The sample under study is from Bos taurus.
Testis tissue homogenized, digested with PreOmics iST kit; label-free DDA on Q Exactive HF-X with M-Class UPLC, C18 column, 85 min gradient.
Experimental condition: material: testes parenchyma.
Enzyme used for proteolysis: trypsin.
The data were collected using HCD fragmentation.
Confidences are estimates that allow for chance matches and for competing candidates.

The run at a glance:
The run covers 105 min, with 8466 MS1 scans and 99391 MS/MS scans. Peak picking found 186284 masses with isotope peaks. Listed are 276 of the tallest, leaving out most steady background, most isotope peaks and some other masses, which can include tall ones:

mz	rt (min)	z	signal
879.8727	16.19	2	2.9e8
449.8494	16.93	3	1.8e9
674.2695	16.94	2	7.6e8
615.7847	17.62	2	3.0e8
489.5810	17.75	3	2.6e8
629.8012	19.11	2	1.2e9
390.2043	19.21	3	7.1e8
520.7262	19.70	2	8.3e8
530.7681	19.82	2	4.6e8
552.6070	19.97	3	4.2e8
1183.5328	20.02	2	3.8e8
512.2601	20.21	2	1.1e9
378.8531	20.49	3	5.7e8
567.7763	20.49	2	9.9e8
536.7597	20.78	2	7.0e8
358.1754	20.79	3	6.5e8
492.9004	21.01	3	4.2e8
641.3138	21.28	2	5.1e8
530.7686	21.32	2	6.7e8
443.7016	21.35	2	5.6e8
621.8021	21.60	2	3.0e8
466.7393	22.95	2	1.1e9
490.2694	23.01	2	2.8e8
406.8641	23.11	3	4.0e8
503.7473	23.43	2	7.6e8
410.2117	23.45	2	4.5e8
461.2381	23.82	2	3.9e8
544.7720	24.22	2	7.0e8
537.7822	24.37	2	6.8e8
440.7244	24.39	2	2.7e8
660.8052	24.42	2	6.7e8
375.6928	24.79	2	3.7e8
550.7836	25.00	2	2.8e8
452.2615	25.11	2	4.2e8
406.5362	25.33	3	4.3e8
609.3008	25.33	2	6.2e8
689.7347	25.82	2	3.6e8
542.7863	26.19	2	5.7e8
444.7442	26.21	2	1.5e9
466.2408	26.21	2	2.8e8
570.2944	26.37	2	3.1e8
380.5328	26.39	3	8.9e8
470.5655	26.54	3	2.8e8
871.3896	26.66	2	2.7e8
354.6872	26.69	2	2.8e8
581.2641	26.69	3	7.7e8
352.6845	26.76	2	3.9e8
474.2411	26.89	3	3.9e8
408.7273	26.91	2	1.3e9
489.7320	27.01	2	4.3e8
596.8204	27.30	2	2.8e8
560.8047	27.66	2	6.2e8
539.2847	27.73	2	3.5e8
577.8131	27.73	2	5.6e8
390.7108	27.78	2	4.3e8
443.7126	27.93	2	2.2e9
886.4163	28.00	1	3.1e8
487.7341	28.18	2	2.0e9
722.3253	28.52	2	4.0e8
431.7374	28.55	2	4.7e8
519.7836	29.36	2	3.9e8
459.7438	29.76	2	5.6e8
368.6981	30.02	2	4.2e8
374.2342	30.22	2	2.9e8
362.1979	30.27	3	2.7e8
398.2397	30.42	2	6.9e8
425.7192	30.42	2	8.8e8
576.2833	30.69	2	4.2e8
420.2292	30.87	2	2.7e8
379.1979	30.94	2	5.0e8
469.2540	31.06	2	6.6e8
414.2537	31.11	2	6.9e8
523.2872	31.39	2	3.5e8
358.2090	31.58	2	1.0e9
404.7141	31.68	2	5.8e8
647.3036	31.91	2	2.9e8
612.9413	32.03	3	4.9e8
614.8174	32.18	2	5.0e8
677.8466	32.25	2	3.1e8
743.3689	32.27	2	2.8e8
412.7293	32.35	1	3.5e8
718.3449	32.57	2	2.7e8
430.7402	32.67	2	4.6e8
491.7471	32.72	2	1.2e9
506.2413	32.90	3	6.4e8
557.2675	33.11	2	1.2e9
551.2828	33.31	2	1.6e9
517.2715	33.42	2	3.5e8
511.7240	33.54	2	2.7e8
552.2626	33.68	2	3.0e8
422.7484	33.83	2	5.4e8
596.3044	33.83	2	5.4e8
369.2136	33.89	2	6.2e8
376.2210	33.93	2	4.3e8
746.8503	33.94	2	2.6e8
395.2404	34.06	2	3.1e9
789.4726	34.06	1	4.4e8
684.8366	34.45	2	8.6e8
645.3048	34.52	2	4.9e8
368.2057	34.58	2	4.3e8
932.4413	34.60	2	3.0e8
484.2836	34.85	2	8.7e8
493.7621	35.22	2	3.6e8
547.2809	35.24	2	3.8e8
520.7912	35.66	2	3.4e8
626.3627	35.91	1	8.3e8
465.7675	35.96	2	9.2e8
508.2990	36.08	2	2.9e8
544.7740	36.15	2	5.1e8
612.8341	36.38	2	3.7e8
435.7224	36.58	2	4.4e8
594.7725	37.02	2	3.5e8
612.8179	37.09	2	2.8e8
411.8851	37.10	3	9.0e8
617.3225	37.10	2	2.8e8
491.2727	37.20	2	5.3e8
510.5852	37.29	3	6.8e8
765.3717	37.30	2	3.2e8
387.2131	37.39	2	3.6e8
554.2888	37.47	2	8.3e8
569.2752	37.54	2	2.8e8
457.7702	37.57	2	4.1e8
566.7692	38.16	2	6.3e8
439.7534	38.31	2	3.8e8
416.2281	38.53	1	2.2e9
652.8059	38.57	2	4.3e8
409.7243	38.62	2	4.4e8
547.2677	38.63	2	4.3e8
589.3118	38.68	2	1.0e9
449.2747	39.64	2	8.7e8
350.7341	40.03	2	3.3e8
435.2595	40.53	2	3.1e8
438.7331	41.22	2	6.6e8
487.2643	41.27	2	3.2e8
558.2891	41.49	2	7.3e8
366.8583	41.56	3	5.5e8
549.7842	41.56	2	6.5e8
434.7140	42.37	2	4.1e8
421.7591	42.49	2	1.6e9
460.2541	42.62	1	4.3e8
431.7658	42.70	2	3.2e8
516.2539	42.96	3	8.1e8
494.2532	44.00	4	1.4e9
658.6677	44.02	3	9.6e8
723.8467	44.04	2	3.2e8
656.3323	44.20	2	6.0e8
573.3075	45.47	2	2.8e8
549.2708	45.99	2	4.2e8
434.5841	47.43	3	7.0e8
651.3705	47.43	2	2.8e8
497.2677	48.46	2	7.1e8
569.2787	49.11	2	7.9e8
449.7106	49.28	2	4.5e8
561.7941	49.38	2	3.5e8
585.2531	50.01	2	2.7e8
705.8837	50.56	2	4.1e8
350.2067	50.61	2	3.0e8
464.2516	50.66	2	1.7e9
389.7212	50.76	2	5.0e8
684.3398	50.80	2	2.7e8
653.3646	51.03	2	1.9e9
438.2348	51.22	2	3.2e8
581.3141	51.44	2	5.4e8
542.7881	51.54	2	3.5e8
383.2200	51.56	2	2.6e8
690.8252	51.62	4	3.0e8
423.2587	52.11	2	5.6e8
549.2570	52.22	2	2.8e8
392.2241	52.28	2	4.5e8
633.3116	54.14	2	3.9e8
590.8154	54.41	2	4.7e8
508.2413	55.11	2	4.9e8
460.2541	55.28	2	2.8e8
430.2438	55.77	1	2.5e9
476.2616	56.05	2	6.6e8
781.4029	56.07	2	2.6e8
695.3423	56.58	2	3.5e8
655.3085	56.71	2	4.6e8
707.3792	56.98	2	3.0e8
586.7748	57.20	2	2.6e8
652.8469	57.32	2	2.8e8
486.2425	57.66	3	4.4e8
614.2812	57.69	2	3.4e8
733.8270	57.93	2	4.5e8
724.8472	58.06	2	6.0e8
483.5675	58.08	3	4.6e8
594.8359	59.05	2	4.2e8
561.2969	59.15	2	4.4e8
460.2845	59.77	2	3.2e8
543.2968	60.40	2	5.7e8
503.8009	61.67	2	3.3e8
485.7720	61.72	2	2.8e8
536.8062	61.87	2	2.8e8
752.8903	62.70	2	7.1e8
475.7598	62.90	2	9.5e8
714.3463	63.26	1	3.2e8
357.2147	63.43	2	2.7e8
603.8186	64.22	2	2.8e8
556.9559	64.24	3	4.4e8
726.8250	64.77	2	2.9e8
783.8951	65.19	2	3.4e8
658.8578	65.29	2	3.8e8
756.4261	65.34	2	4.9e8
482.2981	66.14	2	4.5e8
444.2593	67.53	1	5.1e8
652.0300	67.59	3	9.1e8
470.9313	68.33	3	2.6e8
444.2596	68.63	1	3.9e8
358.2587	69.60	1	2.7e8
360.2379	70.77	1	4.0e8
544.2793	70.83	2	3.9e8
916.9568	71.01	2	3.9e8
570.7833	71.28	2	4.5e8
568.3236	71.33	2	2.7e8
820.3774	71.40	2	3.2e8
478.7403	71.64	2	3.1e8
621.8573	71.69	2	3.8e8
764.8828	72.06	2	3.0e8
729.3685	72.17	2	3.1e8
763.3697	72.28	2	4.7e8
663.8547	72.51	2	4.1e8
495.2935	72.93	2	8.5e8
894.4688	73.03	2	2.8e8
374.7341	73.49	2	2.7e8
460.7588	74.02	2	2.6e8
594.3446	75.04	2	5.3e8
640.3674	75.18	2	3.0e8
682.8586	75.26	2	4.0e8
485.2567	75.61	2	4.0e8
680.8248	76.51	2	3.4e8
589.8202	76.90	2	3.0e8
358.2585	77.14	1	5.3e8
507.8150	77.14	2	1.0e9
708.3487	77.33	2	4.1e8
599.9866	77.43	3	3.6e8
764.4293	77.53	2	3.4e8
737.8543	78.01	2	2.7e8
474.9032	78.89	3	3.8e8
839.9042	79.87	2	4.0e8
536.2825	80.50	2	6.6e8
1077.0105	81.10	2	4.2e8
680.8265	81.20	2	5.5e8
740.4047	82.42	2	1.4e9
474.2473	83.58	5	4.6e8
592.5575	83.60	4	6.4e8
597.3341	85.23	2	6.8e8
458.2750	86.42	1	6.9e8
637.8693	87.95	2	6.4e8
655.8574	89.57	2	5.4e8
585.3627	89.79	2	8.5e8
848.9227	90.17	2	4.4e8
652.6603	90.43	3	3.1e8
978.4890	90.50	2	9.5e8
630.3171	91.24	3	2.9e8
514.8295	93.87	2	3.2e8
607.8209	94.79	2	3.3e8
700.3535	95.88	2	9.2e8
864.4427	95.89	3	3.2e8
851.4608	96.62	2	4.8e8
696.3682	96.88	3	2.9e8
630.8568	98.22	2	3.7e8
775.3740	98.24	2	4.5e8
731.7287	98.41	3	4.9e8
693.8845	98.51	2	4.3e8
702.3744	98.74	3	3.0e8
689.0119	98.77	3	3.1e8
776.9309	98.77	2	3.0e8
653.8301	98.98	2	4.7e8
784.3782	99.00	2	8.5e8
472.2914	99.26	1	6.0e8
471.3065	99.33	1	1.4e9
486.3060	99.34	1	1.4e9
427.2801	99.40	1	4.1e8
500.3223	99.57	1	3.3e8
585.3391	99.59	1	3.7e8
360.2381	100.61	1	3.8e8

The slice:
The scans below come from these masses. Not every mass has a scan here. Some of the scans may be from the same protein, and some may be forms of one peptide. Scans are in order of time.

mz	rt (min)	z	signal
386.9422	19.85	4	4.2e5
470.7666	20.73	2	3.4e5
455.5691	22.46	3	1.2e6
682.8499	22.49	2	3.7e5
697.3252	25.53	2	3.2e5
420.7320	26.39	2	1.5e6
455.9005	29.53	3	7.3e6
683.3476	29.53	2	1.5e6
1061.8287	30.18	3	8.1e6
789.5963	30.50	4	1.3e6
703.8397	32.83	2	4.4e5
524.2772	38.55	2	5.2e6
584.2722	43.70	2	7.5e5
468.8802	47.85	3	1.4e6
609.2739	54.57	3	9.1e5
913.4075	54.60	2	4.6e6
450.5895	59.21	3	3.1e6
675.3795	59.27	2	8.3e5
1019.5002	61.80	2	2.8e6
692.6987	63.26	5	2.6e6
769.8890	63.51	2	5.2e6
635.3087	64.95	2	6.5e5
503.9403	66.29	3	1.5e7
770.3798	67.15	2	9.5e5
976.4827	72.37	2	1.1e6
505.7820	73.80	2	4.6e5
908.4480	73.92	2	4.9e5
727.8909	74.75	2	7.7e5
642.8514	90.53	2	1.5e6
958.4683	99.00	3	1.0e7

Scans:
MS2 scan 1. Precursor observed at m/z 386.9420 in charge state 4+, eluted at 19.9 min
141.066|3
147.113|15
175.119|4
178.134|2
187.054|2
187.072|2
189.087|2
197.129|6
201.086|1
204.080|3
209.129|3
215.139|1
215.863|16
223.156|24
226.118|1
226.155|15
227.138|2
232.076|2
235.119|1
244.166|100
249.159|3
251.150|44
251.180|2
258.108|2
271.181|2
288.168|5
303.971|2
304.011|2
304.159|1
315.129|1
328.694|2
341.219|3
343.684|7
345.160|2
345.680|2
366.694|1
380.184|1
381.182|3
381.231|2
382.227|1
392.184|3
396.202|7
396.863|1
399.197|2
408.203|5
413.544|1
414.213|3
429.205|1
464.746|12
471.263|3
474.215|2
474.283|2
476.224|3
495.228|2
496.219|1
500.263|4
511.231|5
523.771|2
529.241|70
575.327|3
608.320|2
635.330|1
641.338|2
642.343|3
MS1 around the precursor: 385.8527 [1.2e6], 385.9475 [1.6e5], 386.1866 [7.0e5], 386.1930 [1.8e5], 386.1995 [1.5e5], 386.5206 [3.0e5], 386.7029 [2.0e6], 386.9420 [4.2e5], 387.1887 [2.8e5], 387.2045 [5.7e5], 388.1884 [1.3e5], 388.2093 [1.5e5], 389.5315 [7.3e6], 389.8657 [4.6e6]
Top hit: ELNHM(+15.99)LTDTGNRK
P(correct): 90%
Protein: Protein S100-A16 (S100A16, Q0VCM0)
Peak labels: 147.113: y1; 209.129: y3²⁺; 474.283: y4; 575.327: y5; 288.168: y5²⁺; 345.680: y6²⁺; 396.202: y7²⁺; 396.863: y10³⁺; 476.224: b4-H2O; 215.139: a2

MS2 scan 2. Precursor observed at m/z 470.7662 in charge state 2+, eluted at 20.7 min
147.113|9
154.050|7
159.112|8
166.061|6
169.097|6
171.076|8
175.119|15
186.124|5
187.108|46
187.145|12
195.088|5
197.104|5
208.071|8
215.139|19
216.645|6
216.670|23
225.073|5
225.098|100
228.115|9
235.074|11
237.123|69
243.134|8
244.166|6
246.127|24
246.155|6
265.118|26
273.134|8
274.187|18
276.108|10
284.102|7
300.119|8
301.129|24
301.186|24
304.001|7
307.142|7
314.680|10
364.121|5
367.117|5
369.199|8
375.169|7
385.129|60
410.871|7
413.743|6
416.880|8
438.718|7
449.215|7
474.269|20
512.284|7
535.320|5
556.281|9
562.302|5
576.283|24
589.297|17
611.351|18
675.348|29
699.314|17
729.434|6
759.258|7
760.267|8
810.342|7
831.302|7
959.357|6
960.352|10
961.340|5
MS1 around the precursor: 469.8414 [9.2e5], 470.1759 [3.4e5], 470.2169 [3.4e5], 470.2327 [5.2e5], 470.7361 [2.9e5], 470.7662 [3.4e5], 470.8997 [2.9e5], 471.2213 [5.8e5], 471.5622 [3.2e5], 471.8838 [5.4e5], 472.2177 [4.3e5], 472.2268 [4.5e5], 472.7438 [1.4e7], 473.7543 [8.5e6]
Top hit: GGPPPPPPPK
P(correct): 90%
Protein: MLLT1 super elongation complex subunit (MLLT1, A0ABI0P331)
Peak labels: 147.113: y1; 244.166: y2; 535.320: y5; 729.434: y7; 413.743: y8²⁺

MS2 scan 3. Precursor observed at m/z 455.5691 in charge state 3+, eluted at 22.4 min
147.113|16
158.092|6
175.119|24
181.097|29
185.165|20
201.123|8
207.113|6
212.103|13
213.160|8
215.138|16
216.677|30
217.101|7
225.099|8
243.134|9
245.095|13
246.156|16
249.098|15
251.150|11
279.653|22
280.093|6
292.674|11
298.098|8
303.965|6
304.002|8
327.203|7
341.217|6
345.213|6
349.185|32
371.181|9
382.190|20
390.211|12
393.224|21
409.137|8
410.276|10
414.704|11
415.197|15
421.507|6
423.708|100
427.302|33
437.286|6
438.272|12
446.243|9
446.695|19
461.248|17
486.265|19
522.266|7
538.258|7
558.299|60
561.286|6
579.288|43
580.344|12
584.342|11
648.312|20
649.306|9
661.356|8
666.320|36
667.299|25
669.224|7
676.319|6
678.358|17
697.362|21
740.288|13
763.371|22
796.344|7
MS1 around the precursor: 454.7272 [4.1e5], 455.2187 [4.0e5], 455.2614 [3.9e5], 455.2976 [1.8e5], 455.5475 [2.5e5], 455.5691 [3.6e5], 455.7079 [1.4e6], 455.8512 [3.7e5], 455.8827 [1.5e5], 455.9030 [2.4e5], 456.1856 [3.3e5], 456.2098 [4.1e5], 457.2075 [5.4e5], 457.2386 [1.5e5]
Top hit: LHAAEGVEPASQR
P(correct): 99%
Protein: Ubiquitin domain-containing protein 2 (UBTD2, Q5EAE3)
Peak labels: 175.119: y1; 390.211: y3; 461.248: y4; 558.299: y5; 279.653: y5²⁺; 251.150: b2; 393.224: b4; 522.266: b5; 579.288: b6; 678.358: b7; 158.092: y1-NH3

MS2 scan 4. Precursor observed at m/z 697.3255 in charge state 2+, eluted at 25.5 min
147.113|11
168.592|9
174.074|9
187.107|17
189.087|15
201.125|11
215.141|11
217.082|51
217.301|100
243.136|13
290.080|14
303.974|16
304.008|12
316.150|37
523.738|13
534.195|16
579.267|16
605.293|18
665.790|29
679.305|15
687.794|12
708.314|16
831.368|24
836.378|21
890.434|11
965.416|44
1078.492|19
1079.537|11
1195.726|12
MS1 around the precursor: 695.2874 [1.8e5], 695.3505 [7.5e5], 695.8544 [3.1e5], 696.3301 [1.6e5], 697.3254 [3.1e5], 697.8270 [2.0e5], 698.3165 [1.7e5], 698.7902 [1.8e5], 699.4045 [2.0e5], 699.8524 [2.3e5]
Top hit: SEVIEQETSSER
P(correct): 99%
Protein: FAM111 trypsin like peptidase B (FAM111B, E1BGY1)
Peak labels: 579.267: y5; 708.314: y6; 836.378: y7; 965.416: y8; 1078.492: y9; 217.082: b2; 316.150: b3; 189.087: a2

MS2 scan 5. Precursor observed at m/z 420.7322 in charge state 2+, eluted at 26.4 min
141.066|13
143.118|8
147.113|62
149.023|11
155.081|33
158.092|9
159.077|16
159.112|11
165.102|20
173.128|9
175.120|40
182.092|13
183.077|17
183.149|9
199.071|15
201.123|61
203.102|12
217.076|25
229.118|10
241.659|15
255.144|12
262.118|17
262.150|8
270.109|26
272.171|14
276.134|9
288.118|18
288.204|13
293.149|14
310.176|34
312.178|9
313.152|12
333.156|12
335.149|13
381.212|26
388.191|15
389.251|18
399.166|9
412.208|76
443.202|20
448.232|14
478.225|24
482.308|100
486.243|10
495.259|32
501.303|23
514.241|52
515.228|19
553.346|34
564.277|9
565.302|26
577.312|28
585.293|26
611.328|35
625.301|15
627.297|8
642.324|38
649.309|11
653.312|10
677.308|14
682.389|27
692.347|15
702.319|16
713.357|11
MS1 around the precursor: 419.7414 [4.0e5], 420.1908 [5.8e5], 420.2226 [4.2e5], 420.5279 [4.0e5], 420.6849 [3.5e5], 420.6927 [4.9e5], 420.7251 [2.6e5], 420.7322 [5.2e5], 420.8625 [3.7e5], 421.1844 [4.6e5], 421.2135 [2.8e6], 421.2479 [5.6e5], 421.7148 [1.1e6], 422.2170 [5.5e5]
Top hit: ASEAPLPR
P(correct): 99%
Protein: GDP-fucose protein O-fucosyltransferase (FUT11, A0AAA9S1Q8)
Peak labels: 175.120: y1; 272.171: y2; 482.308: y4; 241.659: y4²⁺; 553.346: y5; 682.389: y6; 159.077: b2; 288.118: b3; 158.092: y1-NH3; 255.144: y2-NH3; 141.066: b2-H2O; 270.109: b3-H2O

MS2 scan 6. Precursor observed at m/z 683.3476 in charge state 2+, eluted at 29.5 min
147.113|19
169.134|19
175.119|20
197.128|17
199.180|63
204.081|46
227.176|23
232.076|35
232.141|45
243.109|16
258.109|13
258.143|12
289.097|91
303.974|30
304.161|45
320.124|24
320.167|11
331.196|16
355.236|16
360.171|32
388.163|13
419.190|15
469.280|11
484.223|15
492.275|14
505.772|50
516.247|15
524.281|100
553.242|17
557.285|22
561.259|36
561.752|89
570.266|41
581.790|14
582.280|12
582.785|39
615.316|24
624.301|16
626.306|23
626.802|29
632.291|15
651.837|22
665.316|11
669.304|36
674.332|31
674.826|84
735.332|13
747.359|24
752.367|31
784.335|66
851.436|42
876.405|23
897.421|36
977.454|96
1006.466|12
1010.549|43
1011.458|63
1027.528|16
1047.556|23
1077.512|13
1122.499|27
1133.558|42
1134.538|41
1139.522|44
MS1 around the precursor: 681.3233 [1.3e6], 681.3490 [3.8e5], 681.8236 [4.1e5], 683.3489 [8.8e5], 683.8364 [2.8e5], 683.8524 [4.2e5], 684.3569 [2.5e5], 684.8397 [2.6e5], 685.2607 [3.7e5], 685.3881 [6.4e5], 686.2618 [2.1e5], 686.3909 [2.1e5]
Top hit: LIQNLDANHDGR
P(correct): 99%
Protein: Protein S100-A16 (S100A16, Q0VCM0)
Peak labels: 175.119: y1; 232.141: y2; 484.223: y4; 669.304: y6; 784.335: y7; 897.421: y8; 1011.458: y9; 1139.522: y10; 570.266: y10²⁺; 626.802: y11²⁺; 227.176: b2; 355.236: b3; 469.280: b4; 1134.538: b10; 1122.499: y10-NH3; 561.259: y10-H2O²⁺; 561.752: y10-NH3²⁺; 199.180: a2; 674.332: prec-H2O²⁺; 674.826: prec-NH3²⁺
Further peaks fit a co-eluting peptide: C(+57.02)AGVTENTIDER, 2+, precursor 682.81. Ions: 232.076: b2; 289.097: b3; 304.161: y2; 388.163: b4; 419.190: y3; 747.359: y6; 876.405: y7; 977.454: y8

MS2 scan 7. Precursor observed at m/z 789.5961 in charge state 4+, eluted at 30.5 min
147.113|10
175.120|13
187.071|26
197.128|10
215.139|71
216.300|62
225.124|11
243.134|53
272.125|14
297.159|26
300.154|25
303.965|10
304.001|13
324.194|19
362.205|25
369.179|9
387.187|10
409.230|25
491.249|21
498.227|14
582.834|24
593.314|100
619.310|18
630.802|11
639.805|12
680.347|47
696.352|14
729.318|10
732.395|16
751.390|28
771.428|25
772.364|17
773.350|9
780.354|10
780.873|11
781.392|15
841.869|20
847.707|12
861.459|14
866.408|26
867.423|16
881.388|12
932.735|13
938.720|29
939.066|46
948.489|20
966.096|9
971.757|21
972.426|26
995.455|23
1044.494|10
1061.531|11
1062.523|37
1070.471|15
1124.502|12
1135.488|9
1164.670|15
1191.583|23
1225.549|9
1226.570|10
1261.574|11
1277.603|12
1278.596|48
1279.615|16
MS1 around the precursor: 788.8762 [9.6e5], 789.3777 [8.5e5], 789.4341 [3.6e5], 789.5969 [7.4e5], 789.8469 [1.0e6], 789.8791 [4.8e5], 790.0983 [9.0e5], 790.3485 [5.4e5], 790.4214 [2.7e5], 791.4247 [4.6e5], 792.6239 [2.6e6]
Top hit: ELVGDTGSQEGDREPSGSETEEDASPSPHR
P(correct): 99%
Protein: Small integral membrane protein 13 (LOC112445190, A0AAA9S7W9)
Peak labels: 175.120: y1; 409.230: y3; 593.314: y5; 297.159: y5²⁺; 680.347: y6; 751.390: y7; 866.408: y8; 995.455: y9; 498.227: y9²⁺; 1124.502: y10; 1225.549: y11; 841.869: y16²⁺; 1070.471: y20²⁺; 847.707: y24³⁺; 881.388: y25³⁺; 938.720: y27³⁺; 971.757: y28³⁺; 243.134: b2; 225.124: b2-H2O; 324.194: b3-H2O; 215.139: a2; 272.125: int(VGD); 369.179: int(SPSP)
Further peaks fit a co-eluting peptide: DALSENSQLQESQK, 2+, precursor 788.88. Ions: 147.113: y1; 187.071: b2; 300.154: b3; 362.205: y3; 387.187: b4; 491.249: y4; 732.395: y6; 1277.603: y11

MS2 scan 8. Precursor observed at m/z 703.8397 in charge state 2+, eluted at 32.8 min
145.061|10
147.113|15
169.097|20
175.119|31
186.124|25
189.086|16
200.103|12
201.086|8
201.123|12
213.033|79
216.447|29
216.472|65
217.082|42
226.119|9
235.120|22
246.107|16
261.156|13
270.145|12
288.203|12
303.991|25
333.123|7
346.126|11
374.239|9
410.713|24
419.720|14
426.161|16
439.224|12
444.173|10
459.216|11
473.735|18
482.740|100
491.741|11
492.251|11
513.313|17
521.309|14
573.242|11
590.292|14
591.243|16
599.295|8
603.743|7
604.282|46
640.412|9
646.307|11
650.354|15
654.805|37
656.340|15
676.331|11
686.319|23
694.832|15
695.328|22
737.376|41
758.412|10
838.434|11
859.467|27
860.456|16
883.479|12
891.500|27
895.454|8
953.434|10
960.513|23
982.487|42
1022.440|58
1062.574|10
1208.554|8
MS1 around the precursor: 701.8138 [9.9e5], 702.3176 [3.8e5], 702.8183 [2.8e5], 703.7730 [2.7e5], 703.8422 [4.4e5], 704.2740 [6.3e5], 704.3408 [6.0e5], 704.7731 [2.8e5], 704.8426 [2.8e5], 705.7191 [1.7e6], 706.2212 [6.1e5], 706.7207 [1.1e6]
Top hit: SEETTTDQNIIR
P(correct): 99%
Protein: AP-4 complex subunit epsilon-1 (AP4E1, E1BNA3)
Peak labels: 175.119: y1; 288.203: y2; 758.412: y6; 859.467: y7; 960.513: y8; 217.082: b2; 346.126: b3; 189.086: a2; 694.832: prec-H2O²⁺; 695.328: prec-NH3²⁺

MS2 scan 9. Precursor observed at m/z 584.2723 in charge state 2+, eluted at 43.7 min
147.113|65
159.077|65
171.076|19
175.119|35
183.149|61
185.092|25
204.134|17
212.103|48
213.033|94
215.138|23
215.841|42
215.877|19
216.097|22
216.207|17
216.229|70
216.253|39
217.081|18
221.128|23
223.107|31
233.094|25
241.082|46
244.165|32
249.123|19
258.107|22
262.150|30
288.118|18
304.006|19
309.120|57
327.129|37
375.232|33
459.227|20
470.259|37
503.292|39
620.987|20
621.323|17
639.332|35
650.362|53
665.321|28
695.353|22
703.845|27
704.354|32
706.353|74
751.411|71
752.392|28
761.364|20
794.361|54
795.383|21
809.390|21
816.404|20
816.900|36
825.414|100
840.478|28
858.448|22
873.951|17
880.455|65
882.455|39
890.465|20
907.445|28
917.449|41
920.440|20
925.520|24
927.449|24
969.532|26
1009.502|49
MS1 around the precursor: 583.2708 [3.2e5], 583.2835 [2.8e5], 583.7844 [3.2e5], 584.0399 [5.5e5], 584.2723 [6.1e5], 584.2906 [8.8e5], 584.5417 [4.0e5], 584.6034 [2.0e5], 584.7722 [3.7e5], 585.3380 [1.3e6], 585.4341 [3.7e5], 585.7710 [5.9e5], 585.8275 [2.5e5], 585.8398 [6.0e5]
Top hit: EMIEDAGFQK
P(correct): 80%
Competing matches: something else [20%]
Protein: 2-methoxy-6-polyprenyl-1,4-benzoquinol methylase, mitochondrial (COQ5, Q0P5A2), if the peptide is right
Peak labels: 147.113: y1; 665.321: y6; 794.361: y7; 907.445: y8; 233.094: a2

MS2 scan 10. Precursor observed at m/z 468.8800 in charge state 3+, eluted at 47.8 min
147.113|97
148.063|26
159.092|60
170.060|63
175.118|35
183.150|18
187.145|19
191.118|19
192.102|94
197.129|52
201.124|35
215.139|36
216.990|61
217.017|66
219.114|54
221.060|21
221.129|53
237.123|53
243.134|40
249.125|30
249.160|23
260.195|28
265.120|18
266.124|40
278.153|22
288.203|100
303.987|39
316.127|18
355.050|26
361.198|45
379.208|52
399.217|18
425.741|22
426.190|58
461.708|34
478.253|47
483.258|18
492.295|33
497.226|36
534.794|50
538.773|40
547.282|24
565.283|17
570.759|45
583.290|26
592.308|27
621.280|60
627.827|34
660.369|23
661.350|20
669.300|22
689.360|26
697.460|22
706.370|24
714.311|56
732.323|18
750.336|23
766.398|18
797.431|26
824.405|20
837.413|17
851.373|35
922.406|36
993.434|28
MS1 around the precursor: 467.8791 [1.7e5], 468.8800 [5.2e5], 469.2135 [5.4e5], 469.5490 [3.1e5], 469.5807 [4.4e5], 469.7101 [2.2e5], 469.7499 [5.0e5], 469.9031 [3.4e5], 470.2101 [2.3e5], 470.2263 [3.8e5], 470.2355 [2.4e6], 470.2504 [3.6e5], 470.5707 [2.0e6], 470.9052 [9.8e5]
Top hit: YTFAAHMDGTYK
P(correct): 99%
Protein: RNP24 (TMED2, C3V9V7)
Peak labels: 147.113: y1; 714.311: y6; 851.373: y7; 426.190: y7²⁺; 922.406: y8; 461.708: y8²⁺; 993.434: y9; 497.226: y9²⁺; 570.759: y10²⁺; 621.280: y11²⁺; 265.120: b2; 237.123: a2

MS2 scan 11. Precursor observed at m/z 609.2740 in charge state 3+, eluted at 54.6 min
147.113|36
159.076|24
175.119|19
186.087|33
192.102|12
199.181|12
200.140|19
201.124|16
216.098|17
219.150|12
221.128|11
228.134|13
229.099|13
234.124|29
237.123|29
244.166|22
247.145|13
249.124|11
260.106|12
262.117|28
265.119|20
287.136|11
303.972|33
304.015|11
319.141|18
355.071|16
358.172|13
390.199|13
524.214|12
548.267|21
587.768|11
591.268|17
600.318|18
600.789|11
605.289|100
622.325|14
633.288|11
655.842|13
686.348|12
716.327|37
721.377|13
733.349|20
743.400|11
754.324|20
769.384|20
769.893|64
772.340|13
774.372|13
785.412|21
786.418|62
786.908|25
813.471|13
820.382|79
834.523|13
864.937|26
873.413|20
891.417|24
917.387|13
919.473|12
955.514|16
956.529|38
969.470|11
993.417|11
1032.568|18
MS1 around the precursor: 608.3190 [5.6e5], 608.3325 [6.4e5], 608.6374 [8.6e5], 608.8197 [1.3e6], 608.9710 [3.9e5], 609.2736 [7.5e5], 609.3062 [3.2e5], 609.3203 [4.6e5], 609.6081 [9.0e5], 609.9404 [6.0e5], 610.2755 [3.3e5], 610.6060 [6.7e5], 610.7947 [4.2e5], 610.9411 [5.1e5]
Top hit: YTC(+57.02)VFTYASQGGTNEK
P(correct): 99%
Protein: Myeloid-derived growth factor (MYDGF, P62248)
Peak labels: 147.113: y1; 390.199: y3; 548.267: y5; 605.289: y6; 733.349: y7; 820.382: y8; 891.417: y9; 265.119: b2; 524.214: b4; 772.340: b6; 716.327: y7-NH3; 358.172: y7-H2O²⁺; 873.413: y9-H2O; 754.324: b6-H2O; 917.387: b7-H2O; 237.123: a2; 216.098: int(GGT); 287.136: int(ASQ)

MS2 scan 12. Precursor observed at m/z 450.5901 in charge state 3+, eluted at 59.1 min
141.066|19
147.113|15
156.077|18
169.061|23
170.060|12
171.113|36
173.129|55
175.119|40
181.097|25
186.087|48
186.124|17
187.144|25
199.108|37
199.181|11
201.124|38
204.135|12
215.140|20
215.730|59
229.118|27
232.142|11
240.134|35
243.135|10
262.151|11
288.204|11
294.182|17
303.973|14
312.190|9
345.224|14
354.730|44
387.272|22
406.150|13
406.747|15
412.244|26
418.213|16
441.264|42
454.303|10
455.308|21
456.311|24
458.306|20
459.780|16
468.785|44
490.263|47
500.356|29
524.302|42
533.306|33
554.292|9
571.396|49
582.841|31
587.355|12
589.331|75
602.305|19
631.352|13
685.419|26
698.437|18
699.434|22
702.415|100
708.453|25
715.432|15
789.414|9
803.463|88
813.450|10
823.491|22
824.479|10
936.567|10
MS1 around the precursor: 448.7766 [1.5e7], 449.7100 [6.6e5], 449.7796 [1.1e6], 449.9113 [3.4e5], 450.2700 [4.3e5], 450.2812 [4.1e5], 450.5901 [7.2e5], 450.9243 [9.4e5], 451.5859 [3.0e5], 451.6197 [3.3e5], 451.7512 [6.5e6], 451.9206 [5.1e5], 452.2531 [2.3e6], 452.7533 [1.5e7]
Top hit: ANVELDHAILVR
P(correct): 99%
Protein: Transducin beta-like protein 2 (TBL2, Q0P5H6)
Peak labels: 175.119: y1; 387.272: y3; 500.356: y4; 571.396: y5; 708.453: y6; 354.730: y6²⁺; 412.244: y7²⁺; 936.567: y8; 468.785: y8²⁺; 533.306: y9²⁺; 582.841: y10²⁺; 186.087: b2; 459.780: y8-H2O²⁺; 524.302: y9-H2O²⁺; 631.352: y11-NH3²⁺; 169.061: b2-NH3

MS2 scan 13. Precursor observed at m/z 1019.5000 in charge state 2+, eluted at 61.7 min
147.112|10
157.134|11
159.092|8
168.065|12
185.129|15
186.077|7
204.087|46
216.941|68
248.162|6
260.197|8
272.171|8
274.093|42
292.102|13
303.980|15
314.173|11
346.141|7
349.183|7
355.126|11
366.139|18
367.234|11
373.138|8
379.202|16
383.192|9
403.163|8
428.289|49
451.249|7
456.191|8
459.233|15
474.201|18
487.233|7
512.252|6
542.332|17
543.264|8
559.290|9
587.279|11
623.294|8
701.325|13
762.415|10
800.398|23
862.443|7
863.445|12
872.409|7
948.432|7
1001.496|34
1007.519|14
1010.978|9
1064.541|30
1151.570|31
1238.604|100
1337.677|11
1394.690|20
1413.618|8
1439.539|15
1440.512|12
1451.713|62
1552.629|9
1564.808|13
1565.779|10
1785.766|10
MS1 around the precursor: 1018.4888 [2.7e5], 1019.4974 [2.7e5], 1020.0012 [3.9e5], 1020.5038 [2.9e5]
Top hit: ALEC(+57.02)LGGVSSGGSTGYNPALK
P(correct): 75%
Competing matches: something else [25%]
Peak labels: 147.112: y1; 260.197: y2; 428.289: y4; 542.332: y5; 762.415: y7; 1007.519: y10; 1064.541: y11; 1151.570: y12; 1238.604: y13; 1337.677: y14; 1394.690: y15; 1451.713: y16; 1564.808: y17; 185.129: b2; 314.173: b3; 474.201: b4; 587.279: b5; 701.325: b7; 800.398: b8; 456.191: b4-H2O; 157.134: a2; 559.290: a5; 1010.978: prec-NH3²⁺; 403.163: int(LEC(+57.02))

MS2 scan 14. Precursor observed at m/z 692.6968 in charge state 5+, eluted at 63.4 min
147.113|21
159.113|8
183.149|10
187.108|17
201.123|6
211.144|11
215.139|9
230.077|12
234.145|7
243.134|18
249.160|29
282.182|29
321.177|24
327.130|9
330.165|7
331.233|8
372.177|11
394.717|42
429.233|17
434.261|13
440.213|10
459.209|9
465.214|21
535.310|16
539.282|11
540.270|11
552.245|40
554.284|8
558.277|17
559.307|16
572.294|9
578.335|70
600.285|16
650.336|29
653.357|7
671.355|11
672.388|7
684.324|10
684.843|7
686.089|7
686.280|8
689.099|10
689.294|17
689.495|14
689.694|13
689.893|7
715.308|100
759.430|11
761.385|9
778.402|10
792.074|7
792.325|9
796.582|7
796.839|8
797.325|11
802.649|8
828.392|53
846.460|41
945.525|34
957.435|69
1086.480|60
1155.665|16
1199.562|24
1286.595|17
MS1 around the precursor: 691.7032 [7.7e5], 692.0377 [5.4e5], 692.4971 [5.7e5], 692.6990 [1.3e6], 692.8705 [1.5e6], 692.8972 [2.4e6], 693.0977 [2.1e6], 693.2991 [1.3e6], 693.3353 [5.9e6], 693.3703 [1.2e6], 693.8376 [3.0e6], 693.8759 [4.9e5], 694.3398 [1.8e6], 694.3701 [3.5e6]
Top hit: none found

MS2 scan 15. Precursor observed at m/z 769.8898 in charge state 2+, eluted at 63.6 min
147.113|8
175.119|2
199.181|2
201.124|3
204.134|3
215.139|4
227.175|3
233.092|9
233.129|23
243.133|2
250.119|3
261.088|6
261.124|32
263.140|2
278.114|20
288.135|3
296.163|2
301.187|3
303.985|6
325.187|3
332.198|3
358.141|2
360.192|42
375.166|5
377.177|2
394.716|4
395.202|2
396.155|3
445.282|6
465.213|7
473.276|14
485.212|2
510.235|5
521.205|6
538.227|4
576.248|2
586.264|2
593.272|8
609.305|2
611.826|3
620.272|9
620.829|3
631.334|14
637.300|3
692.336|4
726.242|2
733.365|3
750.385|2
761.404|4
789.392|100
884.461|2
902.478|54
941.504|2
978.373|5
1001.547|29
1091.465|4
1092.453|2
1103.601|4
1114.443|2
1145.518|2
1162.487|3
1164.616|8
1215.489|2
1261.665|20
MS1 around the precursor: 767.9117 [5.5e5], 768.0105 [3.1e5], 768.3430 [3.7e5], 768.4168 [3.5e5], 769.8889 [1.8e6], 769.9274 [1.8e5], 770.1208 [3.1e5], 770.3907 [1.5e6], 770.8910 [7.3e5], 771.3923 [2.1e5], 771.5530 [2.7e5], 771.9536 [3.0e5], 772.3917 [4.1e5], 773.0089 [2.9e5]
Top hit: YNPYVLPVQC(+57.02)TGK
P(correct): 99%
Protein: Sodium/potassium-transporting ATPase subunit beta (ATP1B1, G3MWR4)
Peak labels: 147.113: y1; 204.134: y2; 465.213: y4; 593.272: y5; 692.336: y6; 789.392: y7; 395.202: y7²⁺; 902.478: y8; 1001.547: y9; 1164.616: y10; 1261.665: y11; 631.334: y11²⁺; 278.114: b2; 375.166: b3; 538.227: b4; 637.300: b5; 750.385: b6; 576.248: y5-NH3; 884.461: y8-H2O; 261.088: b2-NH3; 358.141: b3-NH3; 521.205: b4-NH3; 620.272: b5-NH3; 733.365: b6-NH3; 250.119: a2; 510.235: a4; 609.305: a5; 233.129: int(PY-CO); 261.124: int(PY); 263.140: int(YV); 325.187: int(PVQ); 360.192: int(PYV); 473.276: int(PYVL); 586.264: int(PVQC(+57.02)T)

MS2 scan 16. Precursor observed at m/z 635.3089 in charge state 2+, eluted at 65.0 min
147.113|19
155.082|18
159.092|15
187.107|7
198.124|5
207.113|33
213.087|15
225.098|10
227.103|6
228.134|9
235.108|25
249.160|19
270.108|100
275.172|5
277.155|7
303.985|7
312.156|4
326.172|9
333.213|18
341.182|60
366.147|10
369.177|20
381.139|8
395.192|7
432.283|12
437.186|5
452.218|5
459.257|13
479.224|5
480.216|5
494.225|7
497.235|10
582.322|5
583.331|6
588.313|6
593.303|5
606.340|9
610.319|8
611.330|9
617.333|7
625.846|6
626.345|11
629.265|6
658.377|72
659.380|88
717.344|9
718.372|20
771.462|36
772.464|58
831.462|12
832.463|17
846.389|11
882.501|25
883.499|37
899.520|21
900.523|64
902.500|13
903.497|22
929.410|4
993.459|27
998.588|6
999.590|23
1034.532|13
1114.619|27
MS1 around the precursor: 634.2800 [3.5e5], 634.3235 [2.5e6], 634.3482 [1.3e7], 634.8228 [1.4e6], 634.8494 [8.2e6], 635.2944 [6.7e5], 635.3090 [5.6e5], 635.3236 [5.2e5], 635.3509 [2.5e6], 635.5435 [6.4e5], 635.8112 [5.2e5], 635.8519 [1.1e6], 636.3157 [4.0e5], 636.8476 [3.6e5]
Top hit: YLFEEDNLAR
P(correct): 90%
Protein: Matrilin-2 (MATN2, A5D7D5)
Peak labels: 588.313: y5; 717.344: y6; 846.389: y7; 993.459: y8; 497.235: y8²⁺; 277.155: b2; 249.160: a2
Further peaks fit a co-eluting peptide: GPDVQLPEVSVK, 2+, precursor 634.35. Ions: 147.113: y1; 155.082: b2; 270.108: b3; 333.213: y3; 369.177: b4; 432.283: y4; 610.319: b6; 658.377: y6; 771.462: y7; 899.520: y8; 998.588: y9

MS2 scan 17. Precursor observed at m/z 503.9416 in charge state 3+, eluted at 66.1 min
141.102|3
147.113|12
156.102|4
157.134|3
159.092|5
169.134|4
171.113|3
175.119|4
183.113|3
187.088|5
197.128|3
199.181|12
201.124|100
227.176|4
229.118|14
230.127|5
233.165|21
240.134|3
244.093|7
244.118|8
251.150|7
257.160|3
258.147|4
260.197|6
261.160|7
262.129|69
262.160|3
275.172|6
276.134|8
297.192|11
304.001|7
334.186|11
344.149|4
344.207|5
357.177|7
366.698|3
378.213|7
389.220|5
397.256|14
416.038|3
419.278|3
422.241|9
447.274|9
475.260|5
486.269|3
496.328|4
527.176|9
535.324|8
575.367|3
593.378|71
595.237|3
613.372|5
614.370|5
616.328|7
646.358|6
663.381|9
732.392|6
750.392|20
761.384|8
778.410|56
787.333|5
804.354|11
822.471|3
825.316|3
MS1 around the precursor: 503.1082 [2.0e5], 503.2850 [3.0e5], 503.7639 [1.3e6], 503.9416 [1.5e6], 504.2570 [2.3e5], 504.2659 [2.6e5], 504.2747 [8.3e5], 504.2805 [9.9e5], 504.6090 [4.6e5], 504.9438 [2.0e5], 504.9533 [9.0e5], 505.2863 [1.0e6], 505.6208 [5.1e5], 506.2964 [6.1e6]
Top hit: LFQEDNGLPVHLK
P(correct): 50%
Competing matches: LFQEDNGIPVHLK [50%]
Leucine and isoleucine cannot be told apart here.
Protein: Cytochrome c oxidase subunit 7A1, mitochondrial (COX7A1, P07470) (or a close relative)
Peak labels for the first candidate: 147.113: y1; 260.197: y2; 397.256: y3; 496.328: y4; 593.378: y5; 297.192: y5²⁺; 261.160: b2; 389.220: b3; 804.354: b7; 616.328: y11-H2O²⁺; 787.333: b7-NH3; 233.165: a2; 334.186: int(PVH); 447.274: int(LPVH)
Further peaks fit a co-eluting peptide: DIDQLFQK, 2+, precursor 503.76. Ions: 229.118: b2; 275.172: y2; 344.149: b3; 422.241: y3; 535.324: y4; 663.381: y5; 778.410: y6

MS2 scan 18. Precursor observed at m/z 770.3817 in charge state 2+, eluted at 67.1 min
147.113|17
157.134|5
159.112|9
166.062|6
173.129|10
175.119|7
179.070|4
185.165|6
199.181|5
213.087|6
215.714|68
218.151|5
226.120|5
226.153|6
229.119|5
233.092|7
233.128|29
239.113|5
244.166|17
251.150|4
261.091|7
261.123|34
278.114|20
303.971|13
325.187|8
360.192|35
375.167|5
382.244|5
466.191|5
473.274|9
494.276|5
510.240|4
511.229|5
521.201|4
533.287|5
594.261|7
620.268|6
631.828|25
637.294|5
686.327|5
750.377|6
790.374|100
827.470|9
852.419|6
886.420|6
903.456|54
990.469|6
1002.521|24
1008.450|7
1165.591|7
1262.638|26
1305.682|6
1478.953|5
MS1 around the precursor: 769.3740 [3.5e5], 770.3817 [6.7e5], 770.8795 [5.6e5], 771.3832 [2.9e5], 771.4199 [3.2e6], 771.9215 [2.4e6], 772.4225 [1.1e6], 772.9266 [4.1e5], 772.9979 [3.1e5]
Compared with scan 15, the neutral mass is about 0.98 Da heavier. Recurring here: scan 15's b2, b3, b5, b6 and y1. Shifted by that mass: scan 15's y5 to 594.261, y7 to 790.374, y8 to 903.456, y9 to 1002.521, y10 to 1165.591.
Top hit: YNPYVLPVQ(+0.98)C(+57.02)TGK
P(correct): 70%
Competing matches: something else [30%]
Protein: Sodium/potassium-transporting ATPase subunit beta (ATP1B1, G3MWR4), if the peptide is right
Peak labels: 147.113: y1; 594.261: y5; 790.374: y7; 903.456: y8; 1002.521: y9; 1165.591: y10; 1262.638: y11; 631.828: y11²⁺; 278.114: b2; 375.167: b3; 637.294: b5; 750.377: b6; 886.420: y8-NH3; 261.091: b2-NH3; 521.201: b4-NH3; 620.268: b5-NH3; 229.119: int(VQ(+0.98)); 233.128: int(PY-CO); 261.123: int(PY); 360.192: int(PYV); 473.274: int(PYVL)

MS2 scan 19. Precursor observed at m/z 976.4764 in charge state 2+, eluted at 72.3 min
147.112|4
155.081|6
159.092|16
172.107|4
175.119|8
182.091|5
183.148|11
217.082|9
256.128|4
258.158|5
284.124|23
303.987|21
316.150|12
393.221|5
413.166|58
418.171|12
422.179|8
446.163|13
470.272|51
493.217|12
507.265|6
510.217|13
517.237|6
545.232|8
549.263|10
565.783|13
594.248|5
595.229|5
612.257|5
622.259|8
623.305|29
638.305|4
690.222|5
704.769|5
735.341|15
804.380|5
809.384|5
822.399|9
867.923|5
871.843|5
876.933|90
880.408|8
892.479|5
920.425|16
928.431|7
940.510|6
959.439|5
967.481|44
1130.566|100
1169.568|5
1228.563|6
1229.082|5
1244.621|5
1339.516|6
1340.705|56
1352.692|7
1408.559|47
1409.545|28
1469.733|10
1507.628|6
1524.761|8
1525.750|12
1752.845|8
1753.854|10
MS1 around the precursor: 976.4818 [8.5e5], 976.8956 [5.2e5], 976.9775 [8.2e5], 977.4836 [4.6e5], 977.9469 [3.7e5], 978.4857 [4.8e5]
Top hit: QAPGEEPIPLGQLEASC(+57.02)R
P(correct): 90%
Protein: Dipeptidase 1 (DPEP1, Q3SZM7)
Peak labels: 175.119: y1; 422.179: y3; 493.217: y4; 622.259: y5; 735.341: y6; 920.425: y8; 1130.566: y10; 565.783: y10²⁺; 1340.705: y12; 1469.733: y13; 1752.845: y16; 876.933: y16²⁺; 612.257: b6; 822.399: b8; 867.923: y16-H2O²⁺; 182.091: b2-H2O; 594.248: b6-H2O; 595.229: b6-NH3; 804.380: b8-H2O; 172.107: a2; 967.481: prec-H2O²⁺; 155.081: int(PG); 284.124: int(PGE); 413.166: int(PGEE); 510.217: int(PGEEP); 623.305: int(PGEEPI); 1753.854: y16 M+1

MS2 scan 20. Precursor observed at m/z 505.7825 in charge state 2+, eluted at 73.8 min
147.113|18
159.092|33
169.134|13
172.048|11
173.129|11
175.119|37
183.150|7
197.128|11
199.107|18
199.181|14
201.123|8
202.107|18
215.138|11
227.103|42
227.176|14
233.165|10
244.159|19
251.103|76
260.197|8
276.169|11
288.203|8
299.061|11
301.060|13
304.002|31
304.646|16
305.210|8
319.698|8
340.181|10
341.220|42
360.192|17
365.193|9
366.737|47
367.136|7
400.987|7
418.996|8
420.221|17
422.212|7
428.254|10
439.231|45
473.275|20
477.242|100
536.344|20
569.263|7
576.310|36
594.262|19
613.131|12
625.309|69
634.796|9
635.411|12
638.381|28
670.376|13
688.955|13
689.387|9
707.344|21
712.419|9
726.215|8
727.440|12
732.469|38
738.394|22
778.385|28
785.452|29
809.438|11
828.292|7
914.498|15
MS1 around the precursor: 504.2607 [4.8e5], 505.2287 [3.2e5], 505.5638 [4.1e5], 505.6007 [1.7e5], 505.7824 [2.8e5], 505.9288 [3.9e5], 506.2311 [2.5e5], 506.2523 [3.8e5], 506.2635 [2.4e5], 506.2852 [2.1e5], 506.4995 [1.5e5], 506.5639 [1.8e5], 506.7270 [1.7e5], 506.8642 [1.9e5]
Top hit: DYPVYLLK
P(correct): 98%
Protein: Conserved oligomeric Golgi complex subunit 3 (COG3, E1BGA6)
Peak labels: 147.113: y1; 260.197: y2; 536.344: y4; 635.411: y5; 732.469: y6; 366.737: y6²⁺; 251.103: a2
Further peaks fit a co-eluting peptide: NLHGDGIALWYTR, 3+, precursor 505.93. Ions: 175.119: y1; 276.169: y2; 365.193: b3; 422.212: b4; 439.231: y3; 594.262: b6; 625.309: y4; 707.344: b7; 738.394: y5; 778.385: b8

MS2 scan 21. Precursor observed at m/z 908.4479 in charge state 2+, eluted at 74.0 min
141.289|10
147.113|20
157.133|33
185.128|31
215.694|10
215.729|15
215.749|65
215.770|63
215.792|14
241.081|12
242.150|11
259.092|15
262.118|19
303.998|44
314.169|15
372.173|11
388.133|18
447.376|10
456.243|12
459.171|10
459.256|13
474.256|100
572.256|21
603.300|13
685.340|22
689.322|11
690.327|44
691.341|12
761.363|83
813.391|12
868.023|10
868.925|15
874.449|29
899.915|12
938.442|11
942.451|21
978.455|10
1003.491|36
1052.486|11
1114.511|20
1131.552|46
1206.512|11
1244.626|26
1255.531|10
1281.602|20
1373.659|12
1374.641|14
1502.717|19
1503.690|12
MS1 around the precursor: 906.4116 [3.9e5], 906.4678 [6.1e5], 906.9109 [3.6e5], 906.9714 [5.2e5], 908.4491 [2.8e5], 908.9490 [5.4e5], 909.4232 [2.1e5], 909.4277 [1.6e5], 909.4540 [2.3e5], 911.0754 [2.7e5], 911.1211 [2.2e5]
Top hit: AIEEELQEIASEPTEK
P(correct): 99%
Protein: Matrilin-2 (MATN2, A5D7D5)
Peak labels: 147.113: y1; 474.256: y4; 603.300: y5; 690.327: y6; 761.363: y7; 874.449: y8; 1003.491: y9; 1131.552: y10; 1244.626: y11; 1373.659: y12; 1502.717: y13; 185.128: b2; 314.169: b3; 572.256: b5; 685.340: b6; 813.391: b7; 942.451: b8; 456.243: y4-H2O; 1114.511: y10-NH3; 157.133: a2; 241.081: int(EE-H2O); 242.150: int(LQ); 259.092: int(EE); 372.173: int(IEE); 388.133: int(EEE)

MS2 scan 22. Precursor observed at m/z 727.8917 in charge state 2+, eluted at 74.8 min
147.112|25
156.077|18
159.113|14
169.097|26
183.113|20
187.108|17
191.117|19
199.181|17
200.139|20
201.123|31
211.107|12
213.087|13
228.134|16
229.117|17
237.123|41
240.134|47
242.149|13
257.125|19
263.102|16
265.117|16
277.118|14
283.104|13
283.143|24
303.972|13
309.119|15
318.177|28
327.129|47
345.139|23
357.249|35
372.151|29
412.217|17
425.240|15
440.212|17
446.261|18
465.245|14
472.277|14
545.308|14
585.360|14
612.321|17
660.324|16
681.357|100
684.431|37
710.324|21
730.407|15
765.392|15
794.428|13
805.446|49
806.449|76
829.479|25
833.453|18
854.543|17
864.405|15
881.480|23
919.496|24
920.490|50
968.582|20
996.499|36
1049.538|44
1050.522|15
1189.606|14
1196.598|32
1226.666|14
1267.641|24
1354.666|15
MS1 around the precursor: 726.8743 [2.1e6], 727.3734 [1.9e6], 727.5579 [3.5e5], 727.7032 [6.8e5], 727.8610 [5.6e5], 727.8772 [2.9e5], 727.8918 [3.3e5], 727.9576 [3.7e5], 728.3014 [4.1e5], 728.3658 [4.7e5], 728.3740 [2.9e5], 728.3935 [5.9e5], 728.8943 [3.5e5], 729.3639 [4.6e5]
Top hit: EVEENGIVLDPLK
P(correct): 99%
Protein: Ceramide transfer protein (CERT1, Q9GKI7)
Peak labels: 147.112: y1; 357.249: y3; 472.277: y4; 585.360: y5; 684.431: y6; 854.543: y8; 968.582: y9; 1226.666: y11; 229.117: b2; 211.107: b2-H2O; 201.123: a2

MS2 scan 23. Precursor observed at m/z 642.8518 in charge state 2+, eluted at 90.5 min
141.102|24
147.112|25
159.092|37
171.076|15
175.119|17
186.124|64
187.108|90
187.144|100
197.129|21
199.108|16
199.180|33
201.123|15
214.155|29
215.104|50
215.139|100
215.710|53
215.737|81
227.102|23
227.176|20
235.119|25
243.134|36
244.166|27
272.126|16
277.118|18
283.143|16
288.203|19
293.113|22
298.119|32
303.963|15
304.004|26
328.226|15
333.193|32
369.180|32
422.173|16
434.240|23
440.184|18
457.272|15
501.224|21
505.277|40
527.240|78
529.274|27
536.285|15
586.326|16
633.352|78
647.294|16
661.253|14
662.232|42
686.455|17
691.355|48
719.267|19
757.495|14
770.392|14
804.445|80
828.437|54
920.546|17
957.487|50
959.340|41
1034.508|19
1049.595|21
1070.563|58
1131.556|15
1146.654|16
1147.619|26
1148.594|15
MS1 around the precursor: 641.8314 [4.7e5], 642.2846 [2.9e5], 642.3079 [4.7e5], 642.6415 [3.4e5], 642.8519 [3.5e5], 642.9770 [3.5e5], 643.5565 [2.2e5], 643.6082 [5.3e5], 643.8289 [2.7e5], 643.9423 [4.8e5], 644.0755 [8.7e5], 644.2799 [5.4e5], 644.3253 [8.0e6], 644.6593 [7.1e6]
Top hit: TLLEWLTHSGK
P(correct): 99%
Protein: Acyl-coenzyme A thioesterase 13 (ACOT13, F6QGE6)
Peak labels: 147.112: y1; 529.274: y5; 828.437: y7; 957.487: y8; 1070.563: y9; 215.139: b2; 328.226: b3; 457.272: b4; 186.124: y2-H2O; 187.108: y2-NH3; 197.129: b2-H2O; 187.144: a2; 159.092: immonium W

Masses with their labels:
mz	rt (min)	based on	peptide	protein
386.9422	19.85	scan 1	ELNHM(+15.99)LTDTGNRK	S100A16
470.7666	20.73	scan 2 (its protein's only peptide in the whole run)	GGPPPPPPPK	MLLT1 (rests on one peptide)
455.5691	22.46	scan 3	LHAAEGVEPASQR	UBTD2
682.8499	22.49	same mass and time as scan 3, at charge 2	LHAAEGVEPASQR	UBTD2
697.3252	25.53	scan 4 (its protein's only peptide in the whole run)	SEVIEQETSSER	FAM111B (rests on one peptide)
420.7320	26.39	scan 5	ASEAPLPR	FUT11
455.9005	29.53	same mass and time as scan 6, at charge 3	LIQNLDANHDGR	S100A16
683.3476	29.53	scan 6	LIQNLDANHDGR	S100A16
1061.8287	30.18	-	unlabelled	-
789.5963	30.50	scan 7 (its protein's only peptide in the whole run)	ELVGDTGSQEGDREPSGSETEEDASPSPHR	Small integral membrane protein 13 (A0AAA9S7W9) (rests on one peptide)
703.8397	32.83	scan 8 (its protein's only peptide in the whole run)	SEETTTDQNIIR	AP4E1 (rests on one peptide)
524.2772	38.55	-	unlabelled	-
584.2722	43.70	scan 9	EMIEDAGFQK (uncertain)	COQ5, if the peptide is right
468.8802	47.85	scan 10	YTFAAHMDGTYK	TMED2
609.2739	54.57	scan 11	YTC(+57.02)VFTYASQGGTNEK	MYDGF
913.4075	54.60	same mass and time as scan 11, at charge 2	YTC(+57.02)VFTYASQGGTNEK	MYDGF
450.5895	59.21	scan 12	ANVELDHAILVR	TBL2
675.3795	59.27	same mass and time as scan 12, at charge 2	ANVELDHAILVR	TBL2
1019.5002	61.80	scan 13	ALEC(+57.02)LGGVSSGGSTGYNPALK (uncertain)	-
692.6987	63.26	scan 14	unlabelled	-
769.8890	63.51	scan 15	YNPYVLPVQC(+57.02)TGK	ATP1B1
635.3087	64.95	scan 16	YLFEEDNLAR	MATN2
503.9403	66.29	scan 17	LFQEDNGLPVHLK (I or L uncertain)	COX7A1 (or a close relative)
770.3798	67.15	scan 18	YNPYVLPVQ(+0.98)C(+57.02)TGK (uncertain)	ATP1B1, if the peptide is right
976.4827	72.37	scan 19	QAPGEEPIPLGQLEASC(+57.02)R	DPEP1
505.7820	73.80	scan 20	DYPVYLLK	COG3
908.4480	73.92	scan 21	AIEEELQEIASEPTEK	MATN2
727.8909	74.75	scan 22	EVEENGIVLDPLK	CERT1
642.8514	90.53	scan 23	TLLEWLTHSGK	ACOT13
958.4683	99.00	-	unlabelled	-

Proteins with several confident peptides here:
- Scans 1 and 6: 2 peptides of Protein S100-A16 (S100A16, Q0VCM0). These scans cover residues 45-57 and 62-73 of its 103 residues.
- Scans 16 and 21: 2 peptides of Matrilin-2 (MATN2, A5D7D5). These scans cover residues 799-814 and 886-895 of its 958 residues.